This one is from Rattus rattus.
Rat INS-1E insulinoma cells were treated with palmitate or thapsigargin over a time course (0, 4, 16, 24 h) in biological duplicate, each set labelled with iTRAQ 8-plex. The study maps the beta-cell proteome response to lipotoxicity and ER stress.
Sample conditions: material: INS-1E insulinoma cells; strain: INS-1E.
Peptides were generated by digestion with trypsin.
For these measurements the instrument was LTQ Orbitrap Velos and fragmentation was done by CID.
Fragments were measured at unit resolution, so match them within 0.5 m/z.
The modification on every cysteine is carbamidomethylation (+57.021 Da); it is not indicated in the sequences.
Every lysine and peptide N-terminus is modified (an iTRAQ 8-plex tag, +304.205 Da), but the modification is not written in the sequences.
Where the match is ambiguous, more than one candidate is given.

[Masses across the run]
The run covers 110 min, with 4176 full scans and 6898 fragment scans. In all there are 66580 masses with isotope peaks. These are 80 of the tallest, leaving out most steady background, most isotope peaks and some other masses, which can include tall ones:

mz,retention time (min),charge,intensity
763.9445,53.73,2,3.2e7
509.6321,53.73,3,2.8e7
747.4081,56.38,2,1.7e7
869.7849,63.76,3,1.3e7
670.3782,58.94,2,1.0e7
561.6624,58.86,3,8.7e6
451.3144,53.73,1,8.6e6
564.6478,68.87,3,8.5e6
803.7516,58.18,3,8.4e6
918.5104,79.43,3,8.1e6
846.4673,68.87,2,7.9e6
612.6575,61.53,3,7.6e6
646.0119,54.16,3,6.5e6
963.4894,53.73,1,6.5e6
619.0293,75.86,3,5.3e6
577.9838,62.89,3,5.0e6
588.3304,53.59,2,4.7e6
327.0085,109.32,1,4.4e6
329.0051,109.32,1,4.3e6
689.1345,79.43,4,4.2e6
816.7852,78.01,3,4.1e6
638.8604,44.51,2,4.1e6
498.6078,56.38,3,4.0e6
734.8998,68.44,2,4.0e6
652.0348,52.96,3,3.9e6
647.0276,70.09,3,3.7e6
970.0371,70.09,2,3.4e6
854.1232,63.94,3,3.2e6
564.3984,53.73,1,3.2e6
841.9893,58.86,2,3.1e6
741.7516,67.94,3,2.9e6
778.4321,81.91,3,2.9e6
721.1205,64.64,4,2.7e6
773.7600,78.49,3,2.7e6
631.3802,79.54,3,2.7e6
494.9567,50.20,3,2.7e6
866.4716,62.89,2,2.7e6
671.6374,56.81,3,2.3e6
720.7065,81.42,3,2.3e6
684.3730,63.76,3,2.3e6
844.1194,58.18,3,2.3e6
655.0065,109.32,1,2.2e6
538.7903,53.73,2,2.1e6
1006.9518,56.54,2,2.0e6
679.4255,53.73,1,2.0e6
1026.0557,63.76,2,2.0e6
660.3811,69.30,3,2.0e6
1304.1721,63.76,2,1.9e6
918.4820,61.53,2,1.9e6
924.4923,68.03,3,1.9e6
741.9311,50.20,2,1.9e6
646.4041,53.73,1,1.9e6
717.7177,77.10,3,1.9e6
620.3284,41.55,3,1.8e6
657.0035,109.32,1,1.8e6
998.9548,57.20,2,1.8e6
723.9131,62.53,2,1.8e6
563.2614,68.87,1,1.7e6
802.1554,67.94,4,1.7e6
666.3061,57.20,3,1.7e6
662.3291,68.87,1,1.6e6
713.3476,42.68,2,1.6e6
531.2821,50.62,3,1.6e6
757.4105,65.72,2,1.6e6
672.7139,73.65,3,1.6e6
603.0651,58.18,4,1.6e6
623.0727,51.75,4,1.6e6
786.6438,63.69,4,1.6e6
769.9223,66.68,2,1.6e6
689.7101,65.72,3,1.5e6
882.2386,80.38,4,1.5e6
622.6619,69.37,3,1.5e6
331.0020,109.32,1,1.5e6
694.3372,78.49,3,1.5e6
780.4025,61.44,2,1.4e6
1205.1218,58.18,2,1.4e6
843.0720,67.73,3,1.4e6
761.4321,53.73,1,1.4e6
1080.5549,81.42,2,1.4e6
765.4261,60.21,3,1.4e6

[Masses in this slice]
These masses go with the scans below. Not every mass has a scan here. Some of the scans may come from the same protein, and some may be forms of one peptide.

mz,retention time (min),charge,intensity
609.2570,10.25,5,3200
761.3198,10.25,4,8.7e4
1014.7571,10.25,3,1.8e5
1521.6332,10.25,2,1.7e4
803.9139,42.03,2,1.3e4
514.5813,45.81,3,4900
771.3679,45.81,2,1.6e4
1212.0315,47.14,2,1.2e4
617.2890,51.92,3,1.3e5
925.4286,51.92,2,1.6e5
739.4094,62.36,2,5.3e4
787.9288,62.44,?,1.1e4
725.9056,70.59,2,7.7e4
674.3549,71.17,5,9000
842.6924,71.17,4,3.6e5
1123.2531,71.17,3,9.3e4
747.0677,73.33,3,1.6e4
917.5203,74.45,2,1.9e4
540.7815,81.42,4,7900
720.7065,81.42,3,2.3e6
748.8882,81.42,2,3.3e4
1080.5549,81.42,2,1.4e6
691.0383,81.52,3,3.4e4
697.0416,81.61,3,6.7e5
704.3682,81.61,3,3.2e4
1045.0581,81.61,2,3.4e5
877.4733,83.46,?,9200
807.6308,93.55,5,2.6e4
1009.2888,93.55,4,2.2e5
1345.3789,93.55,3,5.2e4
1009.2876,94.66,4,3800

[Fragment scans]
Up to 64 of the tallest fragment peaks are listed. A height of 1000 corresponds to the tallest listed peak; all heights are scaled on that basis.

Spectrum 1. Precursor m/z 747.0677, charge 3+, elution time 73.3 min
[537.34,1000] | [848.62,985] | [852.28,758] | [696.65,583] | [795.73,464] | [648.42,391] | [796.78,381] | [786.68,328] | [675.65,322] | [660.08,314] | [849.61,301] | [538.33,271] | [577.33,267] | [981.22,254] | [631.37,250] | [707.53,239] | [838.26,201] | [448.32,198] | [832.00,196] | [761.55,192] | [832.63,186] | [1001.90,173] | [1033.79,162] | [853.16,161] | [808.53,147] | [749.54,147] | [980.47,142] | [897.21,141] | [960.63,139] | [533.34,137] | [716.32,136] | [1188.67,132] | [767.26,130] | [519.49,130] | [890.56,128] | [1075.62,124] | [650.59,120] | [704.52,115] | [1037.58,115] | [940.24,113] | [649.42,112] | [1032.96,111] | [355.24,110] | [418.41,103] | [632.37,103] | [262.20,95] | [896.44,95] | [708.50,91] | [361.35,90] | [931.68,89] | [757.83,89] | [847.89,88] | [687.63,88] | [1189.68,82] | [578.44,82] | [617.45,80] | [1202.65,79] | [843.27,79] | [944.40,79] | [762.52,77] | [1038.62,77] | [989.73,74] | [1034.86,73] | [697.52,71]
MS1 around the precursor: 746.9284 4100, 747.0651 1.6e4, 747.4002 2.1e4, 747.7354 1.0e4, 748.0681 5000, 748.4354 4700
Peptide: LTTEVPEQFEIAESVSR (90%)
Matched peaks: y2+ (262.20) | y3+ (361.35) | b1+ (418.41) | y4+ (448.32) | y9++ or b2+ (519.49) | y5+ (577.33) | y5+ iso1 (578.44) | y6-NH3+ (631.37) | y6-NH3+ iso1 (632.37) | y6+ (648.42) | y6+ iso1 (649.42) | b9++ (675.65) | y12++ (696.65) | b4+ (749.54) | y7+ (761.55) | y7+ iso1 (762.52) | b12++ (832.00) | b5+ (848.62) | b5+ iso1 (849.61) | y8+ (890.56) | b13++ (896.44) | b14++ (940.24) | b15++ (989.73) | y9+ (1037.58) | y9+ iso1 (1038.62) | b8+ (1202.65)

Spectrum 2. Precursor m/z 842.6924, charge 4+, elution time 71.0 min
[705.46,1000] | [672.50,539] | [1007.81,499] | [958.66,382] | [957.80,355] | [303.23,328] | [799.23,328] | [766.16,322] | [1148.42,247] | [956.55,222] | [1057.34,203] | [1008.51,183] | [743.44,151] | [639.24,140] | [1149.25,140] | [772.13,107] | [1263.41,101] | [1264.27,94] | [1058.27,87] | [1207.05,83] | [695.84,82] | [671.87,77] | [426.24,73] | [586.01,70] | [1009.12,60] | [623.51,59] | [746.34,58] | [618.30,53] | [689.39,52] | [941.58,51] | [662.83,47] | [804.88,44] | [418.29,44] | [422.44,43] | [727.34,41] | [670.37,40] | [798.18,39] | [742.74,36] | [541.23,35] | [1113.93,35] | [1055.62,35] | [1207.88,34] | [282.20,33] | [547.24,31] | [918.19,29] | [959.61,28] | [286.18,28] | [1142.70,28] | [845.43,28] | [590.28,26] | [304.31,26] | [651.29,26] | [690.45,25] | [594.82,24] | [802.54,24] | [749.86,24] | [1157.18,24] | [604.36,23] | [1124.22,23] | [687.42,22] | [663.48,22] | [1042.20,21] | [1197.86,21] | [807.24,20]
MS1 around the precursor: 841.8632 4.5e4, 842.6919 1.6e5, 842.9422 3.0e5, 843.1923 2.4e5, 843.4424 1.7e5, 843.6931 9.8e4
Peptide: VAEPSEASLGPRGDPM(ox)VVLSVIPGAAEDQR (99%)
Matched peaks: y2-NH3+ (286.18) | y2+ (303.23) | y3+ (418.29) | y4+ (547.24) | b3+ (604.36) | y5+ (618.30) | y6+ (689.39) | y6+ iso1 (690.45) | y7+ (746.34) | y9+ (956.55) | b16++ (957.80) | b17++ (1007.81) | y10+ (1055.62) | b18++ (1057.34) | y11+ (1142.70) | b20++ (1157.18) | b21++ (1207.05) | b22++ (1263.41)

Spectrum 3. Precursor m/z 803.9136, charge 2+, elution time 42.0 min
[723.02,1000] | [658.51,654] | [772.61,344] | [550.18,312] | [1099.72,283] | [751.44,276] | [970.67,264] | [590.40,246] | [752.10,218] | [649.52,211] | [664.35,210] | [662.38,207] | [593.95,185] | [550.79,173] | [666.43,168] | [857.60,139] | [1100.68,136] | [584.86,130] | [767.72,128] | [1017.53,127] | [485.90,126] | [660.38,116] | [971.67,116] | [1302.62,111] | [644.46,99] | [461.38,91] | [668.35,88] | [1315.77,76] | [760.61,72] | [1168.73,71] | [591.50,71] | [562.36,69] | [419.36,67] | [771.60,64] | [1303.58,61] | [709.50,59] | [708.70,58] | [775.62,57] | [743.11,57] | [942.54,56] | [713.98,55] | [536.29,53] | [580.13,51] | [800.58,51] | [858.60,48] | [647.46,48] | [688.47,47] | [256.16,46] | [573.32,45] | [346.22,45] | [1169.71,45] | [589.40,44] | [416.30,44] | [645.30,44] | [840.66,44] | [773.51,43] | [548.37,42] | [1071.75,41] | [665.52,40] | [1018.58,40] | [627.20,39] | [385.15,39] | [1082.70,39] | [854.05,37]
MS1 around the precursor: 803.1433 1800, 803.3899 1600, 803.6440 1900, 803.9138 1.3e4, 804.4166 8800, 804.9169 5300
Peptide: REPLGLESEEGS (99%)
Matched peaks: b1+ (461.38) | b6++ (485.90) | b7++ (550.18) | a2+ (562.36) | b2-NH3+ (573.32) | b2+ (590.40) | b2+ iso1 (591.50) | b8++ (593.95) | b9++ (658.51) | b10++ (723.02) | b11++ (751.44) | a4+ (772.61) | b4+ (800.58) | b5-NH3+ (840.66) | b5+ (857.60) | b5+ iso1 (858.60) | b6+ (970.67) | b6+ iso1 (971.67) | y10+ (1017.53) | y10+ iso1 (1018.58) | a7+ (1071.75) | b7-NH3+ (1082.70) | b7+ (1099.72) | b7+ iso1 (1100.68) | b8-H2O+ (1168.73) | b9+ (1315.77)

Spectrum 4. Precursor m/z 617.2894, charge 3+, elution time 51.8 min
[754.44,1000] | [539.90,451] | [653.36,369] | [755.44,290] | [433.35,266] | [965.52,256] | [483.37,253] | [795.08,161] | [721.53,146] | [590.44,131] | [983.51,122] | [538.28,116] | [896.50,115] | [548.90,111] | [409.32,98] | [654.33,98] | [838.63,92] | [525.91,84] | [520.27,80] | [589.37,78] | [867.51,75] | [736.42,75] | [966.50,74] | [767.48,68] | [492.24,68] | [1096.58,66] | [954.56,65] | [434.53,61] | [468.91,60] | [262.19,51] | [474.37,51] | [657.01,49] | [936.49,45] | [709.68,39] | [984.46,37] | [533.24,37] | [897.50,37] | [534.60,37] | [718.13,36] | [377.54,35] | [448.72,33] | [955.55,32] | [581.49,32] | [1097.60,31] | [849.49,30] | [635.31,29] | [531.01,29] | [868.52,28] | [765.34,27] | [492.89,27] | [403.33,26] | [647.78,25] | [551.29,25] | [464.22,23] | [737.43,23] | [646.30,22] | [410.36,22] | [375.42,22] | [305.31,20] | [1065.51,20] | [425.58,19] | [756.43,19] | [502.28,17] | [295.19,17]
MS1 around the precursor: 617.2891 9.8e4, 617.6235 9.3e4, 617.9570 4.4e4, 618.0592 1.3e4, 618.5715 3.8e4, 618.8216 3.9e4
Peptide: QSSCESITDEFSR (99%)
Matched peaks: y2+ (262.19) | y3+ (409.32) | y3+ iso1 (410.36) | b1+ (433.35) | b6-H2O++ (483.37) | b2+ or y4-H2O+ (520.27) | y4+ (538.28) | b7-H2O++ (539.90) | b7++ (548.90) | b3-H2O+ (589.37) | b8-H2O++ or b3-NH3+ (590.44) | y5-H2O+ (635.31) | y5+ (653.36) | y5+ iso1 (654.33) | b10++ (721.53) | y6-H2O+ (736.42) | y6+ (754.44) | y6+ iso1 (755.44) | b4+ (767.48) | b11++ (795.08) | b12++ (838.63) | y7-H2O+ (849.49) | y7+ (867.51) | b5+ (896.50) | b5+ iso1 (897.50) | y8-H2O+ (936.49) | y8+ (954.56) | y8+ iso1 (955.55) | b6-H2O+ (965.52) | b6+ (983.51) | b6+ iso1 (984.46) | b7+ (1096.58) | b7+ iso1 (1097.60)

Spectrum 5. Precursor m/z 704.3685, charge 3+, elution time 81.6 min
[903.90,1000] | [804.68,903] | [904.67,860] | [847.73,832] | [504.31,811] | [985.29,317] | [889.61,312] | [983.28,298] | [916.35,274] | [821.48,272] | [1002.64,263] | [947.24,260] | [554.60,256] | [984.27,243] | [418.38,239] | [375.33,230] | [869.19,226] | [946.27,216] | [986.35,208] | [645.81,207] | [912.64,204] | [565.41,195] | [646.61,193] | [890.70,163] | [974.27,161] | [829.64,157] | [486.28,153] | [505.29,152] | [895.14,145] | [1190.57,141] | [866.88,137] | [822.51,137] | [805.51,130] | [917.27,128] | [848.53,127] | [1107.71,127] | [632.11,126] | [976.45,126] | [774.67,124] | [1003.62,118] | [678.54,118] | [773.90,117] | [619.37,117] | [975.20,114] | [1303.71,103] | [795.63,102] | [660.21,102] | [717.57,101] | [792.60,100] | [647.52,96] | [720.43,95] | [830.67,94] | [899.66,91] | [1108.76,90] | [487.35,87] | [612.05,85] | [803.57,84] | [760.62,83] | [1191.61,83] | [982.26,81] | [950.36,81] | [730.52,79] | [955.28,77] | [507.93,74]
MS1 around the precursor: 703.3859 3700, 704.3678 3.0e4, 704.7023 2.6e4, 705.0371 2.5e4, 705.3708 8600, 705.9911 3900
Peptide: LFIGGLSFETTDESLR with a sodium ion in place of a proton (+21.982 Da) (unlocalised) (90%)
Matched peaks: y3+ (375.33) | b1+ (418.38) | y4+ (504.31) | y4+ iso1 (505.29) | b2+ (565.41) | y5+ (619.37) | b3+ (678.54) | y13++ or b4-H2O+ (717.57) | y6+ (720.43) | y14++ (773.90) | b5+ (792.60) | b12-H2O++ (795.63) | b12++ (804.68) | y7+ (821.48) | y7+ iso1 (822.51) | y15++ (847.73) | b13++ (869.19) | b14++ (912.64)

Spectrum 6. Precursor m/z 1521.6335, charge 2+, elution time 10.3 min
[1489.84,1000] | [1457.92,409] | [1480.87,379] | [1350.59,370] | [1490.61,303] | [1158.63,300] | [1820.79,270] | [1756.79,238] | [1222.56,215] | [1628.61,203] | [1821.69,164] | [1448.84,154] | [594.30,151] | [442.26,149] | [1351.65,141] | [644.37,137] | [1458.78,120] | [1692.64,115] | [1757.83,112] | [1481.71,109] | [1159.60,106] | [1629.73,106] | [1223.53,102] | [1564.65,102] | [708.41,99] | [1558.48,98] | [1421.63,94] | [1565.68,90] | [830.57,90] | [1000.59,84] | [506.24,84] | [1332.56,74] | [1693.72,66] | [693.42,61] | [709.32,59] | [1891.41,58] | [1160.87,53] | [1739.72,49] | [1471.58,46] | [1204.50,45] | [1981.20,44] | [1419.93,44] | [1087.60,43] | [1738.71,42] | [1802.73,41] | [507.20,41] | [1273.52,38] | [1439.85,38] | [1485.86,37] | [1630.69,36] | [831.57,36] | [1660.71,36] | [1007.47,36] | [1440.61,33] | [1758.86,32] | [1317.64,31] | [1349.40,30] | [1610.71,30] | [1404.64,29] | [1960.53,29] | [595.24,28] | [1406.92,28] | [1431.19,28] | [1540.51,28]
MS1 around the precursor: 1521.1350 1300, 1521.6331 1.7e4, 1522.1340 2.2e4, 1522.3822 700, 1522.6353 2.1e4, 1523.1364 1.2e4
Peptide: SSDVHSSGSSDAHM(ox)DASGPSDSDM(ox)PSR (90%)
Matched peaks: y4+ (506.24) | b3+ (594.30) | b3+ iso1 (595.24) | b4+ (693.42) | y6+ (708.41) | y6+ iso1 (709.32) | b5+ (830.57) | b5+ iso1 (831.57) | y9+ (1007.47) | y12-H2O+ (1204.50) | y12+ (1222.56) | y12+ iso1 (1223.53) | y25-H2O++ (1273.52) | b11-H2O+ (1332.56) | b11+ (1350.59) | b11+ iso1 (1351.65) | b12-NH3+ (1404.64) | b12+ (1421.63) | y16+ (1692.64) | y16+ iso1 (1693.72) | b15-H2O+ (1802.73) | b15+ (1820.79) | b15+ iso1 (1821.69)

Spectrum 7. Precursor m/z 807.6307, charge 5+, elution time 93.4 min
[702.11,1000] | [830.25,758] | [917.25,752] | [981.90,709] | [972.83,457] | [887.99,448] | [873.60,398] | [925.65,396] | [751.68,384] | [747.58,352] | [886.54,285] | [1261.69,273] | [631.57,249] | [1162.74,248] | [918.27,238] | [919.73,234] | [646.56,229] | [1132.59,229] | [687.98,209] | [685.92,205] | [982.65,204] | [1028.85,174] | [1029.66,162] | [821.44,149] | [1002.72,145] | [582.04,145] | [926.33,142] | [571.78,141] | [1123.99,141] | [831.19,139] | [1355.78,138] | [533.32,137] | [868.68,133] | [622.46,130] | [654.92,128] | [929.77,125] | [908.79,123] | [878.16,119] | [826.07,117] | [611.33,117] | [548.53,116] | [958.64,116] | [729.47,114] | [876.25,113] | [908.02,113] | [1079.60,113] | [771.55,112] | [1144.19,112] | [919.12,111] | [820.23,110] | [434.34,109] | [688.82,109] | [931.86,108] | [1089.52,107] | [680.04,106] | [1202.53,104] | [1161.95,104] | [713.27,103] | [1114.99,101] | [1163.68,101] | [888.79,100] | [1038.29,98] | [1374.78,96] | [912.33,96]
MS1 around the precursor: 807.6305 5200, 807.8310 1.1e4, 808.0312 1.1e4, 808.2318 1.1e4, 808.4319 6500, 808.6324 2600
Peptide: EVLTGNDEVIGQVLSTLESEDVPYTAALTAVRPSR (99%)
Matched peaks: b1+ (434.34) | b2+ (533.32) | b3+ (646.56) | y18+++ (654.92) | y13++ (702.11) | b4-H2O+ (729.47) | b4+ (747.58) | y14++ (751.68) | y23+++ (826.07) | b13++ (830.25) | y16++ (873.60) | y17++ (917.25) | y26+++ (925.65) | y18-H2O++ (972.83) | y18++ (981.90) | y19++ (1038.29) | b8+ (1162.74) | b8+ iso1 (1163.68) | b9+ (1261.69) | b10+ (1374.78)

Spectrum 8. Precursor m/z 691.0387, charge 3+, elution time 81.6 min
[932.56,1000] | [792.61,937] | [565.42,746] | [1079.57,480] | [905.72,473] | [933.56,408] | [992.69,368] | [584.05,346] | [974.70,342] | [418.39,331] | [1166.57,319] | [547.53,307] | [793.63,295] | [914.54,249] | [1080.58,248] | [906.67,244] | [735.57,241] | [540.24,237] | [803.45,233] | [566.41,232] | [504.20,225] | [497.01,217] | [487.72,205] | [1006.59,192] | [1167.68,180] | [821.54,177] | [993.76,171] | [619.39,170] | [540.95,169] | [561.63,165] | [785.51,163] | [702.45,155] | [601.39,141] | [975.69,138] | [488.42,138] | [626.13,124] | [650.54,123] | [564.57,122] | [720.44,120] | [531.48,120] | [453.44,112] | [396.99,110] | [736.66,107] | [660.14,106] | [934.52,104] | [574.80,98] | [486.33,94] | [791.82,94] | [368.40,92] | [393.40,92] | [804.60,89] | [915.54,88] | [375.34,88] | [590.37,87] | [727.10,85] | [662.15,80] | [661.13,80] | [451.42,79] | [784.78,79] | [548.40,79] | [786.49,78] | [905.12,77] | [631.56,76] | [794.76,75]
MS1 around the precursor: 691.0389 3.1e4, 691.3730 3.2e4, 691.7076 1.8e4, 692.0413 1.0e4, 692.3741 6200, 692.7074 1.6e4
Peptide: LFIGGLSFET(-h2o)TDESLR (40%) or LFIGGLSFE(-h2o)TTDESLR (25%) or LFIGGLSFETT(-h2o)DESLR (20%) or something unlisted (15%)
Positional isomers that this scan does not fully resolve.
Matched peaks, assuming the first: y3+ (375.34) | b1+ (418.39) | y4-H2O+ (486.33) | y4+ (504.20) | y9++ (540.24) | b8-H2O++ (561.63) | b2+ (565.42) | b2+ iso1 (566.41) | y10++ (584.05) | y5-H2O+ (601.39) | y5+ (619.39) | b9-H2O++ (626.13) | y11-H2O++ (631.56) | a3+ (650.54) | y6-H2O+ (702.45) | y6+ (720.44) | b11++ (727.10) | b4+ (735.57) | b4+ iso1 (736.66) | b12++ (784.78) | b5+ (792.61) | b5+ iso1 (793.63) | y7+ (803.45) | y7+ iso1 (804.60) | b6+ (905.72) | b6+ iso1 (906.67) | y8-H2O+ (914.54) | y8-H2O+ iso1 (915.54) | y8+ (932.56) | y8+ iso1 (933.56) | b7-H2O+ (974.70) | b7-H2O+ iso1 (975.69) | b7+ (992.69) | b7+ iso1 (993.76) | y9+ (1079.57) | y9+ iso1 (1080.58) | y10+ (1166.57) | y10+ iso1 (1167.68)

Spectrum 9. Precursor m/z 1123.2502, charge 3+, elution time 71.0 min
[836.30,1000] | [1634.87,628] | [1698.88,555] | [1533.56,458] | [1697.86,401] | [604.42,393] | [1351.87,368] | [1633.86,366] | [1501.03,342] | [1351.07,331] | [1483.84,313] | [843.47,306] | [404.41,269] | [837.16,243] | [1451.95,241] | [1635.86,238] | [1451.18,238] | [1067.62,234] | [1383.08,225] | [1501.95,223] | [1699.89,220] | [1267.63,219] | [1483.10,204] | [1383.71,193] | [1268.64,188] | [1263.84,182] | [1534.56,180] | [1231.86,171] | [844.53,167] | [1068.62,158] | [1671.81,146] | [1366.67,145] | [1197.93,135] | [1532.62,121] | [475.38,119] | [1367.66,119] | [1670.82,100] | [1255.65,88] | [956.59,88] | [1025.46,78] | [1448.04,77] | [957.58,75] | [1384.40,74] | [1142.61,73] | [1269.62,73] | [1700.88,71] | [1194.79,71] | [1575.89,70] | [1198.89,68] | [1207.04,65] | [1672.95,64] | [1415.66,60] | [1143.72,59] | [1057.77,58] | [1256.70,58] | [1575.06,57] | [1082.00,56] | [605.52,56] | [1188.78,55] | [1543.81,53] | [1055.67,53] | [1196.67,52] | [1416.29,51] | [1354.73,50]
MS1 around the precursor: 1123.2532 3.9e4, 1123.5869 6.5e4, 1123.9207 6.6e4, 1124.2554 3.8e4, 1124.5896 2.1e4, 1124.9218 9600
The same neutral mass as scan 2, at another charge and at about the same time. Shared peaks include scan 2's b3+, b21++, y9+, y10+ and y11+.
Peptide: VAEPSEASLGPRGDPM(ox)VVLSVIPGAAEDQR (90%)
Matched peaks: b1+ (404.41) | b2+ (475.38) | b3+ (604.42) | b3+ iso1 (605.52) | b14++ (836.30) | y8+ (843.47) | y8+ iso1 (844.53) | y9+ (956.59) | y10+ (1055.67) | y11+ (1142.61) | y11+ iso1 (1143.72) | b9+ (1188.78) | b21-H2O++ (1197.93) | b21++ (1207.04) | y12+ (1255.65) | y12+ iso1 (1256.70) | y13+ (1354.73) | y27++ (1383.08) | y29++ (1483.10) | b28++ (1533.56) | b14+ (1670.82) | y16+ (1697.86)

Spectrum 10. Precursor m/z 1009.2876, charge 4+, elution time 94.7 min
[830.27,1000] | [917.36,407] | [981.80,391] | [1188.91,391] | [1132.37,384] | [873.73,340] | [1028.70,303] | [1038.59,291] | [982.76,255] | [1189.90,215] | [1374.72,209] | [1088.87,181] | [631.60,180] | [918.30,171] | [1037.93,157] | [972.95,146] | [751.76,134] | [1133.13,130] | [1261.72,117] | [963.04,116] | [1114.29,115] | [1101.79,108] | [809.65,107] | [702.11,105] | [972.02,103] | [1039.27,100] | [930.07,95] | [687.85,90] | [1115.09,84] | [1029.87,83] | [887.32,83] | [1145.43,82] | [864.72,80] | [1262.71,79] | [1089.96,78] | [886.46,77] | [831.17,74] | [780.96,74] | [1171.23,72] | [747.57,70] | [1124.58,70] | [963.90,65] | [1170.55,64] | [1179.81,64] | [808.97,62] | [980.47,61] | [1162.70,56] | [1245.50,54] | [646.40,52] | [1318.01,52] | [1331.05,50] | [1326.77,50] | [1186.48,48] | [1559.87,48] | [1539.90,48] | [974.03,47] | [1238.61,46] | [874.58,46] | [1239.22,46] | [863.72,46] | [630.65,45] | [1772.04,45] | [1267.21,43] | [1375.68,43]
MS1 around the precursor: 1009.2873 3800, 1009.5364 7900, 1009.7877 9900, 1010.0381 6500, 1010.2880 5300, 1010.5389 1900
The same neutral mass as scan 7, in a different charge state. Shared peaks include that scan's b10+, b13++, y13++, y14++, y16++, y17++, y18++ and y19++.
Peptide: EVLTGNDEVIGQVLSTLESEDVPYTAALTAVRPSR (99%)
Matched peaks: b9++ (631.60) | b3+ (646.40) | b10++ (687.85) | y13++ (702.11) | b4+ (747.57) | y14++ (751.76) | y15++ (808.97) | b13++ (830.27) | y16++ (873.73) | y17++ (917.36) | b15++ (930.07) | y18-NH3++ or y18-H2O++ (972.95) | y18++ (981.80) | y19++ (1037.93) | y20++ (1088.87) | b18++ (1101.79) | y21++ (1132.37) | b19++ or b8-NH3+ (1145.43) | b8+ (1162.70) | y22++ (1188.91) | b9+ (1261.72) | b9+ iso1 (1262.71) | b21++ (1267.21) | b10+ (1374.72) | b10+ iso1 (1375.68) | b12+ (1559.87) | b14+ (1772.04)

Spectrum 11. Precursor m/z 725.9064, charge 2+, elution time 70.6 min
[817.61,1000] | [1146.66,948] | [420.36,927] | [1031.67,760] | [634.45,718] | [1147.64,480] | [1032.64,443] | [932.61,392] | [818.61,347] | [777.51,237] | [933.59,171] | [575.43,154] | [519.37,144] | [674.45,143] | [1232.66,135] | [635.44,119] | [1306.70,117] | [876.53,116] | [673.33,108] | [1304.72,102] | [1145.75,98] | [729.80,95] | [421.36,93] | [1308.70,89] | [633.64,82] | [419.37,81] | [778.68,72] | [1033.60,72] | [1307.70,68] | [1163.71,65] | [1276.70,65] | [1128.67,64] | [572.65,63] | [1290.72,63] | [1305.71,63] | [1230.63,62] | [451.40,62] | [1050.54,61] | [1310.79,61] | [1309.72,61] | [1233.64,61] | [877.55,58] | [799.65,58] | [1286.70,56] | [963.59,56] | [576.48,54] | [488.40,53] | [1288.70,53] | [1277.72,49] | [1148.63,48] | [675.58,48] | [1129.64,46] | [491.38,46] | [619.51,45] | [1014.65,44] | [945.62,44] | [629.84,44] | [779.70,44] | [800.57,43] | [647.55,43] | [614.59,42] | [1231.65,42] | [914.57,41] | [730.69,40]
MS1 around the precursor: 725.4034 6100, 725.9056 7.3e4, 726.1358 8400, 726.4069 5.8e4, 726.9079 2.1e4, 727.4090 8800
Peptide: unidentified

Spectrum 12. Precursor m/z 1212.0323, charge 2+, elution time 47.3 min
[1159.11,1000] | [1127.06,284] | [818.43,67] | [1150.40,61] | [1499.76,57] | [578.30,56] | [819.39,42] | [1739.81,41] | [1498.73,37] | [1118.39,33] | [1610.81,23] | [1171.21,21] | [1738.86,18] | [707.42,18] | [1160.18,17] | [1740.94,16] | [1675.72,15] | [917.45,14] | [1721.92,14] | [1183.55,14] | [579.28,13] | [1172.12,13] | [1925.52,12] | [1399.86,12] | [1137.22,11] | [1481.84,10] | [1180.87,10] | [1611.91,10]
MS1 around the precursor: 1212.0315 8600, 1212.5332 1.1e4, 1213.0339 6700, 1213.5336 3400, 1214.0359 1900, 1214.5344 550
Peptide: no reliable match

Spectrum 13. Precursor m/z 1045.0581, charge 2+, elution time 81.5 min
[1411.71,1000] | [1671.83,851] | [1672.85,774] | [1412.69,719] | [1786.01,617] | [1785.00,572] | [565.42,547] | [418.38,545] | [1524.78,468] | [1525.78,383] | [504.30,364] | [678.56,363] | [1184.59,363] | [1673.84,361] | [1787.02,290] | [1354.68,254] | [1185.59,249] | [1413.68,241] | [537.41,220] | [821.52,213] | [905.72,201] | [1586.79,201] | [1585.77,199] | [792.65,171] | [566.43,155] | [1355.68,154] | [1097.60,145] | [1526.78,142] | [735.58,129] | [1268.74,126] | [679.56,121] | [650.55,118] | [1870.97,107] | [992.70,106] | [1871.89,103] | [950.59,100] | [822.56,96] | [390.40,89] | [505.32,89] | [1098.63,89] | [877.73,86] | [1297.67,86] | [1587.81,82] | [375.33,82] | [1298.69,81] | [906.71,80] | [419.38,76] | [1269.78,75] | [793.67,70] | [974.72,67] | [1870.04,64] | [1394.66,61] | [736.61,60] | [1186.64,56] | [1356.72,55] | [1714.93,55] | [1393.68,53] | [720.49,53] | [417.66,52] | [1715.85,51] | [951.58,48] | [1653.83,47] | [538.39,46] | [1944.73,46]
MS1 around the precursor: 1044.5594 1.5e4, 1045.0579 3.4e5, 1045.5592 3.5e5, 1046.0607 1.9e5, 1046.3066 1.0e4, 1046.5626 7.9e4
Against scan 5, the neutral mass is about 21.98 Da lighter. Shared peaks include scan 5's b1+, b2+, b3+, b5+, y3+, y4+, y6+ and y7+.
Peptide: LFIGGLSFETTDESLR (99%)
Matched peaks: y3+ (375.33) | a1+ (390.40) | b1+ (418.38) | b1+ iso1 (419.38) | y4+ (504.30) | y4+ iso1 (505.32) | a2+ (537.41) | b2+ (565.42) | b2+ iso1 (566.43) | a3+ (650.55) | b3+ (678.56) | b3+ iso1 (679.56) | y6+ (720.49) | b4+ (735.58) | b4+ iso1 (736.61) | b5+ (792.65) | b5+ iso1 (793.67) | y7+ (821.52) | y7+ iso1 (822.56) | a6+ (877.73) | b6+ (905.72) | b6+ iso1 (906.71) | y8+ (950.59) | y8+ iso1 (951.58) | b7-H2O+ (974.72) | b7+ (992.70) | y9+ (1097.60) | y9+ iso1 (1098.63) | y10+ (1184.59) | y10+ iso1 (1185.59) | b9+ (1268.74) | b9+ iso1 (1269.78) | y11+ (1297.67) | y11+ iso1 (1298.69) | y12+ (1354.68) | y12+ iso1 (1355.68) | y13-H2O+ (1393.68) | y13-NH3+ (1394.66) | y13+ (1411.71) | y13+ iso1 (1412.69) | y14+ (1524.78) | y14+ iso1 (1525.78) | b12+ (1585.77) | b12+ iso1 (1586.79) | y15-H2O+ (1653.83) | y15+ (1671.83) | y15+ iso1 (1672.85) | b13+ (1714.93) | b13+ iso1 (1715.85)

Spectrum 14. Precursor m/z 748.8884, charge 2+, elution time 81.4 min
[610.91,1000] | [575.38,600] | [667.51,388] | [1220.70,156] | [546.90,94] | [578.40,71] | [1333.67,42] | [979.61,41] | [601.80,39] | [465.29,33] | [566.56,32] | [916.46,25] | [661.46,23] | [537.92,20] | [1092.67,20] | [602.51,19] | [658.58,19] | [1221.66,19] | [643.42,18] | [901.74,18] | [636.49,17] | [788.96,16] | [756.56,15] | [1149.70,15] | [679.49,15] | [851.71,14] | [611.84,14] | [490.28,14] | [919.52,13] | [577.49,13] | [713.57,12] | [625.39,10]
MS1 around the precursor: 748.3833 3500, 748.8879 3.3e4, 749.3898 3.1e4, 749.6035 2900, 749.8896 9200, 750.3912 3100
Peptide: not identified

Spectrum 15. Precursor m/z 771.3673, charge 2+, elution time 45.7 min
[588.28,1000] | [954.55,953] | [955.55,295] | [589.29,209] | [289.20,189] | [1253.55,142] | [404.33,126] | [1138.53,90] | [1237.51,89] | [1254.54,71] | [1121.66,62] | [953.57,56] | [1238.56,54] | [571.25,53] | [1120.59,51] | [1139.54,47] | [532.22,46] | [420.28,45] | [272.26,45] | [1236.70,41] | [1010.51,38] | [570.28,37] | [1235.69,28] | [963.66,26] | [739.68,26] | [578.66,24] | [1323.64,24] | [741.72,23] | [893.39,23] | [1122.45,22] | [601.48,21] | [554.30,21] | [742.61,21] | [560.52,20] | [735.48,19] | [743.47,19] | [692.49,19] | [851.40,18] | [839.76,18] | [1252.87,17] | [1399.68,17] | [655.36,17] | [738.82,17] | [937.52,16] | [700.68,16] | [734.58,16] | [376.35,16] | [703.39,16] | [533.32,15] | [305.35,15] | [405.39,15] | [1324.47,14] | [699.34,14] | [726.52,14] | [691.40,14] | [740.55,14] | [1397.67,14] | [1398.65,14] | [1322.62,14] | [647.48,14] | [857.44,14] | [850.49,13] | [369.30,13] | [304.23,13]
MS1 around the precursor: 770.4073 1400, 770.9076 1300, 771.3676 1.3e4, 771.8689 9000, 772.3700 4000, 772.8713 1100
Peptide: VQCFDPSDNR (99%)
Matched peaks: y2-NH3+ (272.26) | y2+ (289.20) | b1+ or y3+ (404.33) | b2+ (532.22) | b2+ iso1 (533.32) | y5-H2O+ (570.28) | y5-NH3+ (571.25) | y5+ (588.28) | y5+ iso1 (589.29) | b5+ (954.55) | b5+ iso1 (955.55) | y8+ (1010.51) | y9+ or b7+ (1138.53) | b8-H2O+ (1235.69) | b8-NH3+ (1236.70) | b8+ (1253.55) | b8+ iso1 (1254.54)

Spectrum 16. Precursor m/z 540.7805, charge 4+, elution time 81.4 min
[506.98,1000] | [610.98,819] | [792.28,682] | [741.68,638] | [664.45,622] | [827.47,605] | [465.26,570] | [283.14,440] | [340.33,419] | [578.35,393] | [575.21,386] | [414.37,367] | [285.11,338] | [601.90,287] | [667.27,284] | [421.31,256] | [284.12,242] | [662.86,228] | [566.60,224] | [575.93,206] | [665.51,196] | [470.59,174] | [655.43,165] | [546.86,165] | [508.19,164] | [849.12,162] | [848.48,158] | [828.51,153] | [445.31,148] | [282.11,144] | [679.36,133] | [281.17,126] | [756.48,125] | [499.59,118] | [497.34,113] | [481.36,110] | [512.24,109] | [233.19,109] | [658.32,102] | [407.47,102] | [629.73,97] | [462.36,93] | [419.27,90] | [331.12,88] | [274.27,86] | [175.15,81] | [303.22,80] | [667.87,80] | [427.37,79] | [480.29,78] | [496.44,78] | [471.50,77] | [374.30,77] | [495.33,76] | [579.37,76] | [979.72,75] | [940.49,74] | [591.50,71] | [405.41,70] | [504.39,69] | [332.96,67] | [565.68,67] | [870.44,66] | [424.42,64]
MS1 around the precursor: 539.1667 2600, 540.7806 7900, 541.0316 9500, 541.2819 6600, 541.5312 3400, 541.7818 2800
Peptide: CITGDQLGALYQDFVR (99%)
Matched peaks: y1+ (175.15) | y2+ (274.27) | y5++ (332.96) | b3++ (340.33) | y6++ (414.37) | y3+ (421.31) | b1+ (465.26) | y8-H2O++ (497.34) | b8++ (575.21) | b2+ (578.35) | b2+ iso1 (579.37) | y10++ (591.50) | b9-H2O++ (601.90) | b9++ (610.98) | y11++ (655.43) | y5+ (664.45) | y5+ iso1 (665.51) | b10++ (667.27) | b3+ (679.36) | y13++ (741.68) | y14++ (792.28) | y6+ (827.47) | y6+ iso1 (828.51) | y15++ (848.48) | b13++ (870.44) | y7+ (940.49) | b6+ (979.72)

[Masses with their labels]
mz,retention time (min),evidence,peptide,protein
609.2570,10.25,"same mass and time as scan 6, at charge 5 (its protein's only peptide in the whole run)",SSDVHSSGSSDAHM(ox)DASGPSDSDM(ox)PSR,U2surp (rests on one peptide)
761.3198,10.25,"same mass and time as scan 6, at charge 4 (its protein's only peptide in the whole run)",SSDVHSSGSSDAHM(ox)DASGPSDSDM(ox)PSR,U2surp (rests on one peptide)
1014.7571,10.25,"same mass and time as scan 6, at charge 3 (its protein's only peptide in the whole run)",SSDVHSSGSSDAHM(ox)DASGPSDSDM(ox)PSR,U2surp (rests on one peptide)
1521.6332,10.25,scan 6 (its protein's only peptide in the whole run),SSDVHSSGSSDAHM(ox)DASGPSDSDM(ox)PSR,U2surp (rests on one peptide)
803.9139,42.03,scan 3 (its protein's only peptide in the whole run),REPLGLESEEGS,Rnf25 (rests on one peptide)
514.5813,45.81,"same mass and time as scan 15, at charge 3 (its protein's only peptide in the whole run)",VQCFDPSDNR,Klhl25 (rests on one peptide)
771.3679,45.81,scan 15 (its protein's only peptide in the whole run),VQCFDPSDNR,Klhl25 (rests on one peptide)
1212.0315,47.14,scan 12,not assigned,-
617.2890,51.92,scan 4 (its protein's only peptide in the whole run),QSSCESITDEFSR,Sphkap (rests on one peptide)
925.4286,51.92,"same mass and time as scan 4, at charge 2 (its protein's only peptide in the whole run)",QSSCESITDEFSR,Sphkap (rests on one peptide)
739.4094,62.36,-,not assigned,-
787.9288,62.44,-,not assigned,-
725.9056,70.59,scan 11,not assigned,-
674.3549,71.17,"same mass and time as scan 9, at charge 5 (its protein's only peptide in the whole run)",VAEPSEASLGPRGDPM(ox)VVLSVIPGAAEDQR,Txndc15 (rests on one peptide)
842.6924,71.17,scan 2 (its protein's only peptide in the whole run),VAEPSEASLGPRGDPM(ox)VVLSVIPGAAEDQR,Txndc15 (rests on one peptide)
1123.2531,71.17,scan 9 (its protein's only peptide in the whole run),VAEPSEASLGPRGDPM(ox)VVLSVIPGAAEDQR,Txndc15 (rests on one peptide)
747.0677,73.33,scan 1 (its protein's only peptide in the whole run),LTTEVPEQFEIAESVSR,Tjp3 (rests on one peptide)
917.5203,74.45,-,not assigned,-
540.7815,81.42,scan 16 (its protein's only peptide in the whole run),CITGDQLGALYQDFVR,Eno2 (rests on one peptide)
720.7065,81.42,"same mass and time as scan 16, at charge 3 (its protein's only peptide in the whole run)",CITGDQLGALYQDFVR,Eno2 (rests on one peptide)
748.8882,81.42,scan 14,not assigned,-
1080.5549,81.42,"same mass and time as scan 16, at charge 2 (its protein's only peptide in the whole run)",CITGDQLGALYQDFVR,Eno2 (rests on one peptide)
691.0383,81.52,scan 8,LFIGGLSFET(-h2o)TDESLR (site uncertain),Hnrnpa1
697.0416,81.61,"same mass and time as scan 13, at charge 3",LFIGGLSFETTDESLR,Hnrnpa1
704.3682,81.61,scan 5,"LFIGGLSFETTDESLR plus a sodium ion in place of a proton (+21.982 Da), site not determined",Hnrnpa1
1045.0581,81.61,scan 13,LFIGGLSFETTDESLR,Hnrnpa1
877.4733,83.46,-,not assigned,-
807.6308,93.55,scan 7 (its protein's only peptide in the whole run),EVLTGNDEVIGQVLSTLESEDVPYTAALTAVRPSR,Atp6ap1 (rests on one peptide)
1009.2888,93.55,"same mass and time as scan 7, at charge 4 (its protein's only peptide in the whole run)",EVLTGNDEVIGQVLSTLESEDVPYTAALTAVRPSR,Atp6ap1 (rests on one peptide)
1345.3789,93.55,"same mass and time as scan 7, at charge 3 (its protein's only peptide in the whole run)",EVLTGNDEVIGQVLSTLESEDVPYTAALTAVRPSR,Atp6ap1 (rests on one peptide)
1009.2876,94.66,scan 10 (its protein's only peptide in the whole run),EVLTGNDEVIGQVLSTLESEDVPYTAALTAVRPSR,Atp6ap1 (rests on one peptide)